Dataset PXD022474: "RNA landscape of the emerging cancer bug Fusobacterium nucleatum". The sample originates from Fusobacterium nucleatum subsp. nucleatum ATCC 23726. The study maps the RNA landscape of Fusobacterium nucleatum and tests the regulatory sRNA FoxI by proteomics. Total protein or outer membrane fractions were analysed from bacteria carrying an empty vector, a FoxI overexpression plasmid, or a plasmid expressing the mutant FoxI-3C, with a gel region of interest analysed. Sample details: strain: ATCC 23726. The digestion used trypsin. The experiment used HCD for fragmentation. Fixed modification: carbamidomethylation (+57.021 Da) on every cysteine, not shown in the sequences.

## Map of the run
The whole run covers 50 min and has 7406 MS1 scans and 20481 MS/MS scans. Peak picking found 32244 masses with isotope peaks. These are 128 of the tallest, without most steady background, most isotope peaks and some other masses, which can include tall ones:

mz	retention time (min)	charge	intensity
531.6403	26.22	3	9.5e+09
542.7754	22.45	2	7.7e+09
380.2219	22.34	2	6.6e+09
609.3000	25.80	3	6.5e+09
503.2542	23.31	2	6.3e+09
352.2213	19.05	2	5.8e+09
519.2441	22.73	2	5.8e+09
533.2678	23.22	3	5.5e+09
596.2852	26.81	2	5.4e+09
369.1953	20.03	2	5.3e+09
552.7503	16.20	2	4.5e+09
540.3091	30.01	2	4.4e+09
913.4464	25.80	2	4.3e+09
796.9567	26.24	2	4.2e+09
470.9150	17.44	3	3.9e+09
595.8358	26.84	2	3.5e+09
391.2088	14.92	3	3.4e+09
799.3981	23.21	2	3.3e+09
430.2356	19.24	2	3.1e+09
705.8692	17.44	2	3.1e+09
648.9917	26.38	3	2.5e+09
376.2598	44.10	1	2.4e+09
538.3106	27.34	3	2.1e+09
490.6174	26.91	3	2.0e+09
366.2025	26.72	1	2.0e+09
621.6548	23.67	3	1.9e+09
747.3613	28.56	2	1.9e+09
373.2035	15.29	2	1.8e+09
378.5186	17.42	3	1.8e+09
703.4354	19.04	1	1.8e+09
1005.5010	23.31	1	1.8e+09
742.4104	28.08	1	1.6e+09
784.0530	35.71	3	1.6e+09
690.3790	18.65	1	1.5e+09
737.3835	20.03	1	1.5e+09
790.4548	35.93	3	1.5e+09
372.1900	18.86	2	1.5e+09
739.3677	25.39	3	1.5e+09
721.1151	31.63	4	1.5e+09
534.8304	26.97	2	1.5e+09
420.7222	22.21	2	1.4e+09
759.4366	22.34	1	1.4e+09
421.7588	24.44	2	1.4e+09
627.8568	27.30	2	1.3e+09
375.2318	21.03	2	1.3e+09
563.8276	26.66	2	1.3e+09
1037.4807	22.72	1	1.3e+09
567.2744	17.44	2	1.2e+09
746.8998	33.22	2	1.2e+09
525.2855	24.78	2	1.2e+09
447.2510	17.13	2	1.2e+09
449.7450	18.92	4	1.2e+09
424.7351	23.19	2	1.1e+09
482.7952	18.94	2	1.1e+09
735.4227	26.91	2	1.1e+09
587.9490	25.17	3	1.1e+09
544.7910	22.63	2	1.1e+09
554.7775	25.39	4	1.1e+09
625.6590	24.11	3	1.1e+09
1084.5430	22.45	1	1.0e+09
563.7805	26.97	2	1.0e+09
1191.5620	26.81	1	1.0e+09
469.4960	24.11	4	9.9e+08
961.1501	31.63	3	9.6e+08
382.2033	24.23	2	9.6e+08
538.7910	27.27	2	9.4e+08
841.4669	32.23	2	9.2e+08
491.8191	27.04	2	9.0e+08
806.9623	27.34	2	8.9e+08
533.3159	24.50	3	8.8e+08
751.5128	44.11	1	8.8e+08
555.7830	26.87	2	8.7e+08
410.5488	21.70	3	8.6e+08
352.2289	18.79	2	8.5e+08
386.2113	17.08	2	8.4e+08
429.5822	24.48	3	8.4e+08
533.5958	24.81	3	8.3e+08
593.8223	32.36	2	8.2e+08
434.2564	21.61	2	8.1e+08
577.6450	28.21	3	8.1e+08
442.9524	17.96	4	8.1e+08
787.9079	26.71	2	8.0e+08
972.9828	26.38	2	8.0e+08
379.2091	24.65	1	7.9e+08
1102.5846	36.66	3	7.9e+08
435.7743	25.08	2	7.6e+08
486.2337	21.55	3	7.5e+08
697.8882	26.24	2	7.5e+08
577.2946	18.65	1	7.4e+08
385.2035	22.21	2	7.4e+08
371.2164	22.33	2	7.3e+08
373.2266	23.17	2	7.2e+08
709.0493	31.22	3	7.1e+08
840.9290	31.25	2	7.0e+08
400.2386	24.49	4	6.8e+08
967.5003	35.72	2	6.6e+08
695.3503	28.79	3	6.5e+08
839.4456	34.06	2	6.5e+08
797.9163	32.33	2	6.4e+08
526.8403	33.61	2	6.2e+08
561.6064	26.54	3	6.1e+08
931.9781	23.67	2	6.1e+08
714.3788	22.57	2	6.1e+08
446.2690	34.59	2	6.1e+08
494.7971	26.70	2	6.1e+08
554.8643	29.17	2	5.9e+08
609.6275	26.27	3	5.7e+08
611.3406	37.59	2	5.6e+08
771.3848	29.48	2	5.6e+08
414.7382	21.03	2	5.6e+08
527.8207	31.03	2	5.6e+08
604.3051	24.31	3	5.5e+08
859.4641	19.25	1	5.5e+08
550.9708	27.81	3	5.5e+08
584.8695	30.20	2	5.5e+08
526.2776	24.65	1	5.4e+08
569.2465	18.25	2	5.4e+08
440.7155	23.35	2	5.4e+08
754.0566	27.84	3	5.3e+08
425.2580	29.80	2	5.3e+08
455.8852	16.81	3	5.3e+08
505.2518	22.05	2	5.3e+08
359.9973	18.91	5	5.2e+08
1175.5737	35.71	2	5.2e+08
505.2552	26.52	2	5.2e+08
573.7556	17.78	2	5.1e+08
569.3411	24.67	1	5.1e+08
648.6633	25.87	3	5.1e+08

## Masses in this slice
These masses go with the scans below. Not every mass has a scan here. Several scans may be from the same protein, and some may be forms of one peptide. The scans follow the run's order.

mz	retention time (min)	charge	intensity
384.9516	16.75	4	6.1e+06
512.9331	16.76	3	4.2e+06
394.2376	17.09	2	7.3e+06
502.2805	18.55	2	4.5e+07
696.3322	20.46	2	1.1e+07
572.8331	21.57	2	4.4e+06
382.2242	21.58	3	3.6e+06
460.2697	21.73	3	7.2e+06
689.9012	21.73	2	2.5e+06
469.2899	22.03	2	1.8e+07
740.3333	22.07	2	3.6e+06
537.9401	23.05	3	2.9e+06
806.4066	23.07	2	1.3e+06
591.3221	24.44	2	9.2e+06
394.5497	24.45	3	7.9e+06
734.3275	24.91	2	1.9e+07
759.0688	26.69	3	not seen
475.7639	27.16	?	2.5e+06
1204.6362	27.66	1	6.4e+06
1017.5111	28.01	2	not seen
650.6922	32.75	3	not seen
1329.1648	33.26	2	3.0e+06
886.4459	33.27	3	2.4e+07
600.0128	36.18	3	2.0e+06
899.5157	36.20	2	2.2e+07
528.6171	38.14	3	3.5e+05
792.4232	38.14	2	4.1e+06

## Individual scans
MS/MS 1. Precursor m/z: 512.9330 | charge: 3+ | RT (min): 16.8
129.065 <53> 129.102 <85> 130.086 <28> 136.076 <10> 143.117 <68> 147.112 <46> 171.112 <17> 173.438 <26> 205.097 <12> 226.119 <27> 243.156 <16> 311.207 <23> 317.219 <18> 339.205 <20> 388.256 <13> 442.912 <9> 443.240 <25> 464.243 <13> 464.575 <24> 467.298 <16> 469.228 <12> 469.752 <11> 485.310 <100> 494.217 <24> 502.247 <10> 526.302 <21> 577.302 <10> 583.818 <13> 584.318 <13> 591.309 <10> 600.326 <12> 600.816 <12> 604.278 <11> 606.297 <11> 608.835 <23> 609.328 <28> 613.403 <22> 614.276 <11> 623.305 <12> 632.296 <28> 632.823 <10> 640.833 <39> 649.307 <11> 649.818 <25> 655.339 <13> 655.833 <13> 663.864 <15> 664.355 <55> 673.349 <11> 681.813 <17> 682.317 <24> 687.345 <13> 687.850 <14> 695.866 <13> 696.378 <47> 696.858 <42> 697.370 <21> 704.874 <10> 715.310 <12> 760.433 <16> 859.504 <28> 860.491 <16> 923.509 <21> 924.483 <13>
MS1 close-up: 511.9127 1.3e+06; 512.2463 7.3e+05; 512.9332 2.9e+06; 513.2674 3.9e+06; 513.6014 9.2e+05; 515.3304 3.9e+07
Fragment annotation:
* 129.065 = b2
* 129.102 = y1-H2O
* 130.086 = y1-NH3
* 136.076 = imm. Y
* 147.112 = y1
* 226.119 = internal PAG
* 243.156 = y5++
* 317.219 = y3
* 339.205 = internal PAGI
* 388.256 = y4
* 485.310 = y5
* 526.302 = y9++
* 583.818 = y10++
* 584.318 = y10++ iso1
* 608.835 = y11-CH4SO++
* 613.403 = y6
* 640.833 = y11++
* 695.866 = y12-H2O++
* 704.874 = y12++
* 760.433 = y7
* 859.504 = y8-CH4SO
* 923.509 = y8
Leading candidate: GAQNDKYM[Oxidation]KPAGIK [very high]

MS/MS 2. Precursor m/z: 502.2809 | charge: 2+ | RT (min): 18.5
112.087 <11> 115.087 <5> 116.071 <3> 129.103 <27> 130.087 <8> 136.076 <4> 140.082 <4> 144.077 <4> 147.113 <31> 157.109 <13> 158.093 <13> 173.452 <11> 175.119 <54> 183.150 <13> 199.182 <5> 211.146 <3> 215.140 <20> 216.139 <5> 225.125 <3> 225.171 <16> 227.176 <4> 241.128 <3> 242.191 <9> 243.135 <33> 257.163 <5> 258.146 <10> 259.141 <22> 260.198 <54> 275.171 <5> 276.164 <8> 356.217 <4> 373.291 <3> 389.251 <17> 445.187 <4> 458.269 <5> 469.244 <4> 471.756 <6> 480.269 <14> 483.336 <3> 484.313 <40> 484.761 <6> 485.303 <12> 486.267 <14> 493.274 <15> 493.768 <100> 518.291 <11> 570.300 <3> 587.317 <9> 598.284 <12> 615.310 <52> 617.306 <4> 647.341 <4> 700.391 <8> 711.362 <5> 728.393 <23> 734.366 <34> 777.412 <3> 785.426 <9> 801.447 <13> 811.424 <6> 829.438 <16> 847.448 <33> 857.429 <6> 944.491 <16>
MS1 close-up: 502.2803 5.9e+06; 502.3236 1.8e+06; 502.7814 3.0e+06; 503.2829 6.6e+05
Fragment annotation:
* 112.087 = imm. R-NH3
* 157.109 = y1-H2O
* 158.093 = y1-NH3
* 175.119 = y1
* 215.140 = internal IT
* 225.125 = internal EI-H2O
* 243.135 = internal EI
* 259.141 = y2-NH3
* 276.164 = y2
* 389.251 = y3
* 458.269 = a4
* 469.244 = b4-NH3
* 486.267 = b4
* 493.274 = parent-H2O++
* 493.768 = parent-NH3++
* 518.291 = y4
* 587.317 = a5
* 598.284 = b5-NH3
* 615.310 = b5
* 647.341 = y5
* 711.362 = b6-NH3
* 728.393 = b6
* 734.366 = y6
* 801.447 = a7
* 811.424 = b7-H2O
* 829.438 = b7
* 847.448 = y7
Leading candidate: RISEEITR [very high]

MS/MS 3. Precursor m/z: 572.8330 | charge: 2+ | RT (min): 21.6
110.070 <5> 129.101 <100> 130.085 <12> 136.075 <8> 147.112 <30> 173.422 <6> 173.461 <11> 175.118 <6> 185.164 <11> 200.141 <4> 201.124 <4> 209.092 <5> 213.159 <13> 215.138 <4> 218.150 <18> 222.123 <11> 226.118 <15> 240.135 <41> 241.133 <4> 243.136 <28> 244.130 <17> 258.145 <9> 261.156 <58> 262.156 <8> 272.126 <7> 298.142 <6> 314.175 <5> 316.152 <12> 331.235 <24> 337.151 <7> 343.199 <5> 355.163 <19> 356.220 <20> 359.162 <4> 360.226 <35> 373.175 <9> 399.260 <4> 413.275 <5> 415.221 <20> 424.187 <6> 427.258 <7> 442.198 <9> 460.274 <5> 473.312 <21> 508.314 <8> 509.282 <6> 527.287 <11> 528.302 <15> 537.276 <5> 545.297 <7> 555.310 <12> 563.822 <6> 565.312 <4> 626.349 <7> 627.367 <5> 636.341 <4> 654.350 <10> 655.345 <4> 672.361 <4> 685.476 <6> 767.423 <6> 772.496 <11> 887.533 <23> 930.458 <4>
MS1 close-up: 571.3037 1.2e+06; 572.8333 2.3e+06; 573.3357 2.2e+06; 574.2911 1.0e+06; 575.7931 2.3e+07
Fragment annotation:
* 129.101 = y1-H2O
* 130.085 = y1-NH3
* 147.112 = y1
* 185.164 = internal IV-CO
* 201.124 = internal SI
* 213.159 = internal IV
* 240.135 = b2-H2O
* 244.130 = y2-NH3
* 258.145 = b2
* 261.156 = y2
* 298.142 = internal DSI-H2O
* 316.152 = internal DSI
* 343.199 = y3-NH3
* 355.163 = b3-H2O
* 360.226 = y3
* 373.175 = b3
* 413.275 = internal SIVI
* 415.221 = internal DSIV
* 442.198 = b4-H2O
* 473.312 = y4
* 508.314 = y9++
* 563.822 = parent-H2O++
* 654.350 = b6-H2O
* 655.345 = b6-NH3
* 672.361 = b6
* 685.476 = y6
* 767.423 = b7-H2O
* 772.496 = y7
* 887.533 = y8
Leading candidate: EKDSIVIVNK [very high]

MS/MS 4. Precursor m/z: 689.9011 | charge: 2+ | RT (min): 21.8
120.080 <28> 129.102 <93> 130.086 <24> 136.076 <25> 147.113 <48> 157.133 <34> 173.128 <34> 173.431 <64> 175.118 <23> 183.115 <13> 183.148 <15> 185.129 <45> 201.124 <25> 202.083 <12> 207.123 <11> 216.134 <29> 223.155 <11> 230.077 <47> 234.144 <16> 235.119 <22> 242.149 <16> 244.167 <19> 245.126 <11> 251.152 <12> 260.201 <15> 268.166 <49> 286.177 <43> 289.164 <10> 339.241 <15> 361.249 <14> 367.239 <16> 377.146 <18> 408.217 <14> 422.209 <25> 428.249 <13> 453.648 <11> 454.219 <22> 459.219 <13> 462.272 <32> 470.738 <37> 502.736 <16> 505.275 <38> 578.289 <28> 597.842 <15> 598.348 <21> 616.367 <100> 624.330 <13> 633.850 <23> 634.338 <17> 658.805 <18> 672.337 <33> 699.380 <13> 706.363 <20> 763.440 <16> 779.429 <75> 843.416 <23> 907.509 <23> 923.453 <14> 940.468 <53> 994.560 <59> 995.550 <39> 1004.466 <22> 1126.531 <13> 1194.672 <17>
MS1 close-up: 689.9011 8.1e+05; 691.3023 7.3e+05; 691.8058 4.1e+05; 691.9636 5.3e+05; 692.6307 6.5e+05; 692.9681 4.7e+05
Fragment annotation:
* 129.102 = y1-H2O
* 130.086 = y1-NH3
* 136.076 = imm. Y
* 147.113 = y1
* 157.133 = a2
* 185.129 = b2
* 260.201 = y2
* 268.166 = b3-H2O
* 286.177 = b3
* 361.249 = y3
* 367.239 = b4-H2O
* 597.842 = y11++
* 598.348 = y6-H2O
* 616.367 = y6
* 763.440 = b7
* 779.429 = y7
* 907.509 = y8
* 994.560 = y9
* 1194.672 = y11
Leading candidate: IATVSKYPGTTIK [very high]

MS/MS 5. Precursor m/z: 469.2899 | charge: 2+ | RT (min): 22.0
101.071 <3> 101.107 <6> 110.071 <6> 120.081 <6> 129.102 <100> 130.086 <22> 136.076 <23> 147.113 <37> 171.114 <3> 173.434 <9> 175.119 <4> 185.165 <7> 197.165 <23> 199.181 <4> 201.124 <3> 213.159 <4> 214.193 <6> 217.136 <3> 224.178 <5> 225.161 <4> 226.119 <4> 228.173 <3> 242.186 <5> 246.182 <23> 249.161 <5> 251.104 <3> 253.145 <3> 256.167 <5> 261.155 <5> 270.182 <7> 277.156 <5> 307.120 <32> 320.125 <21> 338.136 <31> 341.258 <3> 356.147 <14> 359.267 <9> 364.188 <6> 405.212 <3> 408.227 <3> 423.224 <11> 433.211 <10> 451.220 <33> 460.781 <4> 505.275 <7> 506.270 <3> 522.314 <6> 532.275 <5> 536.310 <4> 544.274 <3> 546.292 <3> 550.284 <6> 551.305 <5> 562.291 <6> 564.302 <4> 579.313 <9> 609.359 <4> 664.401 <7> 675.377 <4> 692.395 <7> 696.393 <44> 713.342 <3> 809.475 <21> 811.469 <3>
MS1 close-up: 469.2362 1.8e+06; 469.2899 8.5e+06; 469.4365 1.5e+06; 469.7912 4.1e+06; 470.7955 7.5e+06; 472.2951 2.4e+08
Fragment annotation:
* 101.107 = a1
* 129.102 = y1-H2O
* 130.086 = y1-NH3
* 136.076 = imm. Y
* 147.113 = y1
* 214.193 = a2
* 224.178 = b2-H2O
* 225.161 = b2-NH3
* 228.173 = y2-H2O
* 242.186 = b2
* 246.182 = y2
* 320.125 = internal SSY-H2O
* 338.136 = internal SSY
* 341.258 = y3-H2O
* 359.267 = y3
* 364.188 = internal SYL
* 451.220 = internal ISSY
* 460.781 = parent-NH3++
* 562.291 = b5-NH3
* 579.313 = b5
* 609.359 = y5
* 664.401 = a6
* 675.377 = b6-NH3
* 692.395 = b6
* 696.393 = y6
* 809.475 = y7
Leading candidate: KISSYLVK [very high]

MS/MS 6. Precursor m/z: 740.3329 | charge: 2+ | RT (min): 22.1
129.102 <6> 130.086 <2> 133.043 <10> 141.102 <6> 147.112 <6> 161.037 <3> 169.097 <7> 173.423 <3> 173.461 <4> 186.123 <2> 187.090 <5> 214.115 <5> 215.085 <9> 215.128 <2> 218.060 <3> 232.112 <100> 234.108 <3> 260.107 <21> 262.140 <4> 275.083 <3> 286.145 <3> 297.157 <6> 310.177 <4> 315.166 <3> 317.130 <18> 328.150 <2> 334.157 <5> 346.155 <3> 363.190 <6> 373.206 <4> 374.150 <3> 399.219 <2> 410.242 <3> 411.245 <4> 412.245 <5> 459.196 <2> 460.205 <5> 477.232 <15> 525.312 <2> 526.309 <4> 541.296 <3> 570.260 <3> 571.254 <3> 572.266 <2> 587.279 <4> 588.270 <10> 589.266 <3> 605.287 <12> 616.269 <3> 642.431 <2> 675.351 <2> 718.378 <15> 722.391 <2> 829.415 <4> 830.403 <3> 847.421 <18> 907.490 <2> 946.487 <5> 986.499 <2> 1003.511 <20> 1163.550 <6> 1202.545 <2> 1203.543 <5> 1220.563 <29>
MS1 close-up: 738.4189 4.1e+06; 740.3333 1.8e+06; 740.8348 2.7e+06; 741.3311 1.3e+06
Fragment annotation:
* 129.102 = y1-H2O
* 130.086 = y1-NH3
* 133.043 = a1
* 147.112 = y1
* 218.060 = internal GC
* 232.112 = a2
* 260.107 = b2
* 262.140 = y2
* 275.083 = internal GCG
* 317.130 = b3
* 363.190 = y3
* 374.150 = internal VGCG
* 460.205 = y4-NH3
* 477.232 = y4
* 587.279 = y5-H2O
* 588.270 = y5-NH3
* 605.287 = y5
* 718.378 = y6
* 829.415 = y7-H2O
* 830.403 = y7-NH3
* 847.421 = y7
* 946.487 = y8
* 1003.511 = y9
* 1163.550 = y10
* 1202.545 = y11-H2O
* 1203.543 = y11-NH3
* 1220.563 = y11
Leading candidate: CVGCGVELQNTDK [very high]

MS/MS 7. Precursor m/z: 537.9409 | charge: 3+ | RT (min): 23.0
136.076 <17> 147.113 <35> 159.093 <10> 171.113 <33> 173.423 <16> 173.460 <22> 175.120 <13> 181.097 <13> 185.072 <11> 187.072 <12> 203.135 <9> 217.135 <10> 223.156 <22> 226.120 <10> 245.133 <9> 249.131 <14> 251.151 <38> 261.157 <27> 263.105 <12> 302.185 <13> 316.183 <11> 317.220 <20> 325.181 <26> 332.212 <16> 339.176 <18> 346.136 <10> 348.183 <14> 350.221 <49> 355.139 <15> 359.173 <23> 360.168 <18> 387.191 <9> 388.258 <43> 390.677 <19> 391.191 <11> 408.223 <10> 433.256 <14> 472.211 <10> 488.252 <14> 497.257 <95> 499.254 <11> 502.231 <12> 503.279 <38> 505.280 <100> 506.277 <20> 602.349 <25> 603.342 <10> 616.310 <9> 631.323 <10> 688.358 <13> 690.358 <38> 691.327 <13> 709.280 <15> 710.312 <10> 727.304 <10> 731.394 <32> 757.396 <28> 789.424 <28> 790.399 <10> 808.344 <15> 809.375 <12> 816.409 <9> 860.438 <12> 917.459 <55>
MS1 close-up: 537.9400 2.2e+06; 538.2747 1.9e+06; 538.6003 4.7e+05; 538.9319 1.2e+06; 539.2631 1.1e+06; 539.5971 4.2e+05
Fragment annotation:
* 147.113 = y1
* 223.156 = a2
* 249.131 = b4++
* 251.151 = b2
* 317.220 = y3
* 332.212 = b3-H2O
* 339.176 = b6-H2O++
* 348.183 = b6++
* 350.221 = b3
* 388.258 = y4
* 433.256 = b4-CH4SO
* 497.257 = b4
* 503.279 = y5
* 602.349 = y6
* 731.394 = y7
* 860.438 = y8
* 917.459 = y9
Leading candidate: HLVM[Oxidation]PTGEEVDAGIK [very high]

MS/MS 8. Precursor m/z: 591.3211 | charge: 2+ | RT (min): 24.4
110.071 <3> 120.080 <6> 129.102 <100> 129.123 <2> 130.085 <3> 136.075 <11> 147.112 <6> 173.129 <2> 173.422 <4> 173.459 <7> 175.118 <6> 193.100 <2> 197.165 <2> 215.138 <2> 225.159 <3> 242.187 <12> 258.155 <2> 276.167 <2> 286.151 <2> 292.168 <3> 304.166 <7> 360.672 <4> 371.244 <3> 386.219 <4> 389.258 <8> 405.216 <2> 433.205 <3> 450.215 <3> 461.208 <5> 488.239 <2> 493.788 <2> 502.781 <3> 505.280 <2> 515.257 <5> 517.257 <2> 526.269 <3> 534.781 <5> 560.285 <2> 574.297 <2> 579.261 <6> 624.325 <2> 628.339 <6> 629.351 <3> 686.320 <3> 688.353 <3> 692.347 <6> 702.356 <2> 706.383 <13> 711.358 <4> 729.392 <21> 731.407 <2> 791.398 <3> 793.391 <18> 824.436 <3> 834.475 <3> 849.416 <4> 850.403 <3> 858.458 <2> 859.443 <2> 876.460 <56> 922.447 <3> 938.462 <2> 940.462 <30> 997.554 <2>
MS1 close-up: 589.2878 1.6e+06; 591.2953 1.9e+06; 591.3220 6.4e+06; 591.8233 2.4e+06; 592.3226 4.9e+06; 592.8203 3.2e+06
Fragment annotation:
* 120.080 = imm. F
* 175.118 = y1
* 225.159 = b2-NH3
* 242.187 = b2
* 286.151 = y2-NH3
* 371.244 = b3-H2O
* 386.219 = y3-CH4SO
* 389.258 = b3
* 450.215 = y3
* 502.781 = y8-CH4SO++
* 515.257 = y4-CH4SO
* 526.269 = y8-NH3++
* 534.781 = y8++
* 579.261 = y4
* 692.347 = y5
* 729.392 = y6-CH4SO
* 793.391 = y6
* 876.460 = y7-CH4SO
* 922.447 = y7-H2O
* 940.462 = y7
Leading candidate: LKFTIEM[Oxidation]QR [very high]

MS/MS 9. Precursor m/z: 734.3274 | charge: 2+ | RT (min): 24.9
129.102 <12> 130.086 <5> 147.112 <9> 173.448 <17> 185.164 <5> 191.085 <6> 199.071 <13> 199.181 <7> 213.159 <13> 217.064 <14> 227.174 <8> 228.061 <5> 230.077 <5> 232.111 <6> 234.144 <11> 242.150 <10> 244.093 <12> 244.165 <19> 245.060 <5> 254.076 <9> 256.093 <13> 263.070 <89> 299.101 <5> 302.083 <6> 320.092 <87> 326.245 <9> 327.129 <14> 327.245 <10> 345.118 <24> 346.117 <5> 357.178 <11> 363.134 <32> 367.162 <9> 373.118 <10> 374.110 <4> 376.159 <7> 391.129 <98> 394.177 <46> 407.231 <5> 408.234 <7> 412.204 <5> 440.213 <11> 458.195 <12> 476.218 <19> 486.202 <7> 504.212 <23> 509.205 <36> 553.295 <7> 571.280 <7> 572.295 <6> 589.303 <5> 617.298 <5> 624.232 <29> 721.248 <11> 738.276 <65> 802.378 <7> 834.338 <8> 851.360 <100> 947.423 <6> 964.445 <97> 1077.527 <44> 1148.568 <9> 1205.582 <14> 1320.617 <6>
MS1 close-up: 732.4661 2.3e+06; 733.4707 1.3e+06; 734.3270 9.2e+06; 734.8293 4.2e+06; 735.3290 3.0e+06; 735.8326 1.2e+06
Fragment annotation:
* 129.102 = y1-H2O
* 130.086 = y1-NH3
* 147.112 = y1
* 199.071 = b2-CH4SO
* 230.077 = internal ND
* 234.144 = y2
* 242.150 = internal GAI
* 244.093 = internal DGA
* 245.060 = b2-H2O
* 256.093 = b3-CH4SO
* 263.070 = b2
* 302.083 = b3-H2O
* 320.092 = b3
* 327.129 = b4-CH4SO
* 357.178 = internal DGAI
* 363.134 = a4
* 373.118 = b4-H2O
* 391.129 = b4
* 394.177 = y3
* 440.213 = b5-CH4SO
* 476.218 = a5
* 486.202 = b5-H2O
* 504.212 = b5
* 509.205 = y4
* 589.303 = a6
* 617.298 = b6
* 624.232 = y5
* 721.248 = y6-NH3
* 738.276 = y6
* 834.338 = y7-NH3
* 851.360 = y7
* 947.423 = y8-NH3
* 964.445 = y8
* 1077.527 = y9
* 1148.568 = y10
* 1205.582 = y11
* 1320.617 = y12
Leading candidate: M[Oxidation]DGAIILNDDCSK [very high]

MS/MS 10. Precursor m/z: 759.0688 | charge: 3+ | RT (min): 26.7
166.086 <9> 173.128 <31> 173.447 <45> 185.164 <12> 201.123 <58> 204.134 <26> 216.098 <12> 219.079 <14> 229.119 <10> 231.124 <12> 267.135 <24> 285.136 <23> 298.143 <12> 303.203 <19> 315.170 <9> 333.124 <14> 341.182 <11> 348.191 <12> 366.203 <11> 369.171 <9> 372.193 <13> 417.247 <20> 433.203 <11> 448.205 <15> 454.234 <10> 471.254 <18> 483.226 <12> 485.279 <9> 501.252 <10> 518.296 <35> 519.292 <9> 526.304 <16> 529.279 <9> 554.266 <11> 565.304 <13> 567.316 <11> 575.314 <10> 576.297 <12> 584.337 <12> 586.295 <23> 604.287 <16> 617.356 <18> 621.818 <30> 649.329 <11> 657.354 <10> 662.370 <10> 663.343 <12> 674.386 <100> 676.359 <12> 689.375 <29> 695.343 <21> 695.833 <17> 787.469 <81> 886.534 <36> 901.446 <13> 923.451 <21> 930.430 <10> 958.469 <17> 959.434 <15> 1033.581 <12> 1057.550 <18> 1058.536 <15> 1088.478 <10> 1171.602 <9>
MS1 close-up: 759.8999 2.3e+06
Fragment annotation:
* 173.128 = internal VT-CO
* 201.123 = internal VT
* 204.134 = y2
* 216.098 = internal TN
* 219.079 = internal AM[Oxidation]
* 285.136 = internal HF
* 303.203 = y3
* 315.170 = internal VTN
* 333.124 = internal NAM[Oxidation]
* 417.247 = y4
* 518.296 = y5
* 526.304 = b4
* 529.279 = b9++
* 576.297 = internal KHFY
* 586.295 = b10++
* 617.356 = y6
* 621.818 = b11++
* 657.354 = y7-NH3
* 674.386 = y7
* 689.375 = b5
* 695.343 = b12++
* 787.469 = y8
* 886.534 = y9
* 901.446 = b7
* 958.469 = b8
* 1033.581 = y10
* 1057.550 = b9
* 1171.602 = b10
Leading candidate: IKHFYPDGVNAM[Oxidation]VIGVTNVGK [very high]

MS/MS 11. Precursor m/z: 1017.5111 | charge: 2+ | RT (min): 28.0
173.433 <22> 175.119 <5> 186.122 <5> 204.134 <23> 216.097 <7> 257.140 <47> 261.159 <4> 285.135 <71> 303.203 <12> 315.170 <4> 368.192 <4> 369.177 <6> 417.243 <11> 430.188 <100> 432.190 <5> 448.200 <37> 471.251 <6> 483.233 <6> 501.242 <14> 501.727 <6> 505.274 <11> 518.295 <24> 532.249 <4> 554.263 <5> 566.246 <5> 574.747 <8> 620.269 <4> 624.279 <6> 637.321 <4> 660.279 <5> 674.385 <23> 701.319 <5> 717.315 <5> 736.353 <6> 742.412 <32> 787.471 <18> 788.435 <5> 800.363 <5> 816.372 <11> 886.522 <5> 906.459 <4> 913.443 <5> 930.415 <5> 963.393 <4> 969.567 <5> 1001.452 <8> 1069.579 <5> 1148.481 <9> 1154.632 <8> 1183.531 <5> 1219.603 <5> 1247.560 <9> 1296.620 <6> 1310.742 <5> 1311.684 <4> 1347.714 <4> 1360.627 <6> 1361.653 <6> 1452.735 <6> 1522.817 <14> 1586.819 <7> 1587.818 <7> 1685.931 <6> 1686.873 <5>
Compared with scan 10, the neutral mass is about 241.18 Da lighter. Shared peaks include that scan's y2, y3, y4, y5, y7 and y8. Moved by the same mass: scan 10's b4 to 285.135 (b2 here), b5 to 448.200 (b3 here), b7 to 660.279 (b5 here), b9 to 816.372 (b7 here), b10 to 930.415 (b8 here).
Fragment annotation:
* 186.122 = y2-H2O
* 204.134 = y2
* 216.097 = internal TN
* 257.140 = a2
* 285.135 = b2
* 303.203 = y3
* 369.177 = internal PDGV
* 417.243 = y4
* 430.188 = b3-H2O
* 432.190 = internal VNAM[Oxidation]
* 448.200 = b3
* 518.295 = y5
* 574.747 = b10++
* 624.279 = b11++
* 660.279 = b5
* 674.385 = y7
* 787.471 = y8
* 816.372 = b7
* 930.415 = b8
* 1001.452 = b9
* 1148.481 = b10
* 1247.560 = b11
* 1310.742 = y14-CH4SO
* 1360.627 = b12
* 1452.735 = b14-CH4SO
* 1522.817 = y16-CH4SO
* 1586.819 = y16
* 1587.818 = y16 iso1
Leading candidate: HFYPDGVNAM[Oxidation]VIGVTNVGK [very high]

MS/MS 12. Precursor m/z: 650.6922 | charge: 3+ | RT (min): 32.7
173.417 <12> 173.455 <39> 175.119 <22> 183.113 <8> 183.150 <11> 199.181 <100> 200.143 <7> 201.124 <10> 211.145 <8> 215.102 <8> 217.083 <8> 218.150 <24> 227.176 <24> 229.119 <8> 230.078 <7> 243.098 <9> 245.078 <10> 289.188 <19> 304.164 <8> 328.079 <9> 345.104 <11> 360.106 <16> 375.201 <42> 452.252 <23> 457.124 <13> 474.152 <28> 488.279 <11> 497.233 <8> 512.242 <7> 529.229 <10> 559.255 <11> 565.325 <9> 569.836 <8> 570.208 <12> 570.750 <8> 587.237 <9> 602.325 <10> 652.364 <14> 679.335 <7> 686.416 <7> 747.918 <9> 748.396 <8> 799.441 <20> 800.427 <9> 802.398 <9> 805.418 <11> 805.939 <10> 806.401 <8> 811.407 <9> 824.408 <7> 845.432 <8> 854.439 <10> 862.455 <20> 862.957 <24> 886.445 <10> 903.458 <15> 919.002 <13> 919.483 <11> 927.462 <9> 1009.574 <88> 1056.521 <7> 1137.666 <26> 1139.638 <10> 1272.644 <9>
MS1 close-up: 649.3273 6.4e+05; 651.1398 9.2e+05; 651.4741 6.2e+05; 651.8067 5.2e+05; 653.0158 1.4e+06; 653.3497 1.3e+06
Fragment annotation:
* 183.150 = internal PI-CO
* 199.181 = a2
* 201.124 = y2-NH3
* 211.145 = internal PI
* 217.083 = internal DE-CO
* 218.150 = y2
* 227.176 = b2
* 230.078 = internal ND
* 245.078 = internal DE
* 289.188 = y3
* 345.104 = internal NDD
* 360.106 = internal DDE
* 452.252 = y4
* 565.325 = y5
* 652.364 = y6
* 747.918 = y13++
* 799.441 = y7
* 805.418 = y14++
* 862.455 = y15++
* 862.957 = y15++ iso1
* 919.002 = y16++
* 1009.574 = y9
* 1137.666 = y10
Leading candidate: ILNDDEIKPIFSIYAAK [very high]

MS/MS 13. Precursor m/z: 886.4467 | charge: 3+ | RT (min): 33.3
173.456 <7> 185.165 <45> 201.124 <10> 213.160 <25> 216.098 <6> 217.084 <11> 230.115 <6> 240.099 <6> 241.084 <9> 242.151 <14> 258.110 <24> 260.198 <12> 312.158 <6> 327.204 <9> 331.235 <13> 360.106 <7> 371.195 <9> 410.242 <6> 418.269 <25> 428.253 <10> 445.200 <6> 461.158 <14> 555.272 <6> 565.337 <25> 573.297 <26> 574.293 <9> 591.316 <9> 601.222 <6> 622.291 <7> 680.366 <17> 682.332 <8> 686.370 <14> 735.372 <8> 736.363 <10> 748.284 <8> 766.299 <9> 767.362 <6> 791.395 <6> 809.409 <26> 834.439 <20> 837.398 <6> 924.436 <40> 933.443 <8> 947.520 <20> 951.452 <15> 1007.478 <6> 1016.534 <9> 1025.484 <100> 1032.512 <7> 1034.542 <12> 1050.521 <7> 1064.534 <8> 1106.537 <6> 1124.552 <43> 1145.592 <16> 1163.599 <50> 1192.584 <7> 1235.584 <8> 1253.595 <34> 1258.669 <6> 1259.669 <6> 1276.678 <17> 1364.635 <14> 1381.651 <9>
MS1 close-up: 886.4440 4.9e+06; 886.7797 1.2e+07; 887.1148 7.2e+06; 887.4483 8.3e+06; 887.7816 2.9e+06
Fragment annotation:
* 185.165 = a2
* 201.124 = y4-NH3++
* 213.160 = b2
* 216.098 = internal NT
* 217.084 = internal SE
* 230.115 = internal QE-CO
* 240.099 = internal QE-H2O
* 242.151 = internal IQ
* 258.110 = internal QE
* 260.198 = y2
* 327.204 = b3
* 331.235 = y3
* 360.106 = internal DED
* 371.195 = internal EIQ
* 410.242 = b4-H2O
* 418.269 = y4
* 428.253 = b4
* 565.337 = y5
* 574.293 = b5-NH3
* 591.316 = b5
* 680.366 = y6
* 682.332 = y12-H2O++
* 791.395 = y7-H2O
* 809.409 = y7
* 834.439 = b7
* 924.436 = y8
* 947.520 = b8
* 1007.478 = y9-H2O
* 1025.484 = y9
* 1106.537 = y10-H2O
* 1124.552 = y10
* 1145.592 = b10-H2O
* 1163.599 = b10
* 1235.584 = y11-H2O
* 1253.595 = y11
* 1258.669 = b11-H2O
* 1259.669 = b11-H2O iso1
* 1276.678 = b11
* 1364.635 = y12-NH3
* 1381.651 = y12
Leading candidate: IVNTYKDISEIQEVTDEDFSAIK [very high]

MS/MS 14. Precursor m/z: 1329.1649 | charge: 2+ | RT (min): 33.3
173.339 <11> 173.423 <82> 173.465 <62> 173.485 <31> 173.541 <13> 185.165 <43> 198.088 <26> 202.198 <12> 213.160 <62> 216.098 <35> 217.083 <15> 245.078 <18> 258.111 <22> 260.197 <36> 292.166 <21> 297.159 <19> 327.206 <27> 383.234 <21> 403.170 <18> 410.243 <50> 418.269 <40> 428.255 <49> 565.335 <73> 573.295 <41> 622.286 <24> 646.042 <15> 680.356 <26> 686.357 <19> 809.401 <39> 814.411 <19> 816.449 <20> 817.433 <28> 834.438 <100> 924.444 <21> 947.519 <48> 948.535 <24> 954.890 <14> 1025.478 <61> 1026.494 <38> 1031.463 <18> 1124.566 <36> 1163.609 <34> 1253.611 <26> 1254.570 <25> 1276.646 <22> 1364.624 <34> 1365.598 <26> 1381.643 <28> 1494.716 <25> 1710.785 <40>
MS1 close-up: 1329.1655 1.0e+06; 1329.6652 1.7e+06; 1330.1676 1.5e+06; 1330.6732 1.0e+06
The same neutral mass as scan 13, in a different charge state and at about the same time. Shared peaks include that scan's y5, y6, y7, y8, y9, y10, y11 and y12.
Fragment annotation:
* 185.165 = a2
* 198.088 = internal NT-H2O
* 213.160 = b2
* 216.098 = internal NT
* 217.083 = internal SE
* 245.078 = internal DE
* 258.111 = internal QE
* 260.197 = y2
* 292.166 = internal YK
* 327.206 = b3
* 410.243 = b4-H2O
* 418.269 = y4
* 428.255 = b4
* 565.335 = y5
* 573.295 = b5-H2O
* 680.356 = y6
* 809.401 = y7
* 834.438 = b7
* 924.444 = y8
* 947.519 = b8
* 1025.478 = y9
* 1124.566 = y10
* 1163.609 = b10
* 1253.611 = y11
* 1364.624 = y12-NH3
* 1381.643 = y12
* 1494.716 = y13
* 1710.785 = y15
Leading candidate: IVNTYKDISEIQEVTDEDFSAIK [very high]

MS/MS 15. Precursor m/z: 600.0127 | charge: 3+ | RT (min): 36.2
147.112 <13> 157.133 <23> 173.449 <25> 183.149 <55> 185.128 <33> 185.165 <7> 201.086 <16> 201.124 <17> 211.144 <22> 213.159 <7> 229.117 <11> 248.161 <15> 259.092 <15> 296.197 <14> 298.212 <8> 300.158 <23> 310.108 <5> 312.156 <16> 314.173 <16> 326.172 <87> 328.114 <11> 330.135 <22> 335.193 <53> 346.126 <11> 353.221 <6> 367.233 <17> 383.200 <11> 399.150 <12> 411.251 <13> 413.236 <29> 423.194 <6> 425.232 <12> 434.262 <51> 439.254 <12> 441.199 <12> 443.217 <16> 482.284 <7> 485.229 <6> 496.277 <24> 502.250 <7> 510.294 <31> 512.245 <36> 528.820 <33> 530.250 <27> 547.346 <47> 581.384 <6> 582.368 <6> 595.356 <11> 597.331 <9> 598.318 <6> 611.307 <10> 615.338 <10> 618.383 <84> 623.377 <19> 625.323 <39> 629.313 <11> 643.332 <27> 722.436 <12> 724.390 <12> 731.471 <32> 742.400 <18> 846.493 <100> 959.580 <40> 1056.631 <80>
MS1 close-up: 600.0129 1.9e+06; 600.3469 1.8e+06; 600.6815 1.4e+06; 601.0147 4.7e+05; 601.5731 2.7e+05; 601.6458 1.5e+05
Fragment annotation:
* 147.112 = y1
* 157.133 = a2
* 183.149 = internal PL-CO
* 185.128 = b2
* 185.165 = internal IV-CO
* 201.086 = internal AE
* 201.124 = internal SI
* 211.144 = internal PL
* 213.159 = internal IV
* 229.117 = internal LD
* 248.161 = y2
* 259.092 = internal EE
* 298.212 = internal IAI
* 300.158 = internal DIA
* 314.173 = b3
* 326.172 = internal PLD
* 328.114 = internal EES-H2O
* 335.193 = y3
* 346.126 = internal EES
* 434.262 = y4
* 439.254 = internal PLDI
* 443.217 = b4
* 502.250 = a5
* 510.294 = internal PLDIA
* 528.820 = y10++
* 530.250 = b5
* 547.346 = y5
* 615.338 = a6
* 618.383 = y6
* 623.377 = internal PLDIAI
* 625.323 = b6-H2O
* 643.332 = b6
* 724.390 = b7-H2O
* 731.471 = y7
* 742.400 = b7
* 846.493 = y8
* 959.580 = y9
* 1056.631 = y10
Leading candidate: LAEESIVPLDIAIVSTK [very high]

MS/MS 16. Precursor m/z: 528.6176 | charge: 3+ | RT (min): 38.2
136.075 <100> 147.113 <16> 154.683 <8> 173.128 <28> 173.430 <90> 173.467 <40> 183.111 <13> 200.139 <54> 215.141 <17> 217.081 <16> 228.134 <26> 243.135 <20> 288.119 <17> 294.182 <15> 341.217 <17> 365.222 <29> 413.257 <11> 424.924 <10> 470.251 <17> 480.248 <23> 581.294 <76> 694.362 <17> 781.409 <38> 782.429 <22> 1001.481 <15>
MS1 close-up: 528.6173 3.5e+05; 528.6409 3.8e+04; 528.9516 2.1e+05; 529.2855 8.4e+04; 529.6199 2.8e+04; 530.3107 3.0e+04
Fragment annotation:
* 136.075 = imm. Y
* 147.113 = y1
* 183.111 = y3++
* 200.139 = a2
* 215.141 = internal IT
* 217.081 = internal TD
* 228.134 = b2
* 243.135 = internal IE
* 288.119 = internal TDA
* 294.182 = y2
* 341.217 = b3
* 365.222 = y3
* 480.248 = y4
* 581.294 = y5
* 781.409 = y7
* 1001.481 = y9
Leading candidate: NLIELGYSITDAFK [very high]

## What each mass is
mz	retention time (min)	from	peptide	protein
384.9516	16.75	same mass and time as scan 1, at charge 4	GAQNDKYM[Oxidation]KPAGIK	nagA
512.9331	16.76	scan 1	GAQNDKYM[Oxidation]KPAGIK	nagA
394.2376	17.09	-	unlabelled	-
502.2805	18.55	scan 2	RISEEITR	disA
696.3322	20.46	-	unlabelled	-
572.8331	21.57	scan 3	EKDSIVIVNK	yqeH
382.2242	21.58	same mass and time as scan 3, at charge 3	EKDSIVIVNK	yqeH
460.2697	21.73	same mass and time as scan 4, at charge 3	IATVSKYPGTTIK	yqeH
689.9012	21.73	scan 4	IATVSKYPGTTIK	yqeH
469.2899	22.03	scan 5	KISSYLVK	nagA
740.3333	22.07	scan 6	CVGCGVELQNTDK	yqeH
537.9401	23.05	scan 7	HLVM[Oxidation]PTGEEVDAGIK	Efflux ABC transporter, permease protein (D5RCB4)
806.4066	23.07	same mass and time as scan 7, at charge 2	HLVM[Oxidation]PTGEEVDAGIK	Efflux ABC transporter, permease protein (D5RCB4)
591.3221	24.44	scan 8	LKFTIEM[Oxidation]QR	disA
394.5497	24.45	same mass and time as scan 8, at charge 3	LKFTIEM[Oxidation]QR	disA
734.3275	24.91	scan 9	M[Oxidation]DGAIILNDDCSK	disA
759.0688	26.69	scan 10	IKHFYPDGVNAM[Oxidation]VIGVTNVGK	yqeH
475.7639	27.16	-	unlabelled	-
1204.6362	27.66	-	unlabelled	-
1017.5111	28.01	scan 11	HFYPDGVNAM[Oxidation]VIGVTNVGK	yqeH
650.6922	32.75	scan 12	ILNDDEIKPIFSIYAAK	yqeH (or a close relative)
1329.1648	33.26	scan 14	IVNTYKDISEIQEVTDEDFSAIK	disA
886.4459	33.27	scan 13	IVNTYKDISEIQEVTDEDFSAIK	disA
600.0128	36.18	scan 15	LAEESIVPLDIAIVSTK	yqeH
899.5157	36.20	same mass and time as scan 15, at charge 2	LAEESIVPLDIAIVSTK	yqeH
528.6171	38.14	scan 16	NLIELGYSITDAFK	nagA
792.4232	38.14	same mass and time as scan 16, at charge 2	NLIELGYSITDAFK	nagA

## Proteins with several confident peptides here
- Scans 1, 5 and 16: 3 peptides of N-acetylglucosamine-6-phosphate deacetylase (nagA, D5RCG4). These scans cover residues 82-89, 143-156 and 325-338 of its 386 residues.
- Scans 2, 8, 9, 13 and 14: 4 peptides of DNA integrity scanning protein DisA (disA, Q8RGW9). These scans cover residues 68-80, 195-202, 303-325 and 341-349 of its 349 residues.
- Scans 3, 4, 6, 10, 11, 12 and 15: 7 peptides of Ribosome biogenesis GTPase YqeH (yqeH, D5RCM8). These scans cover residues 5-17, 94-103, 124-140, 152-172, 184-196 and 262-278 of its 366 residues. 1 of the peptides could also come from a close relative.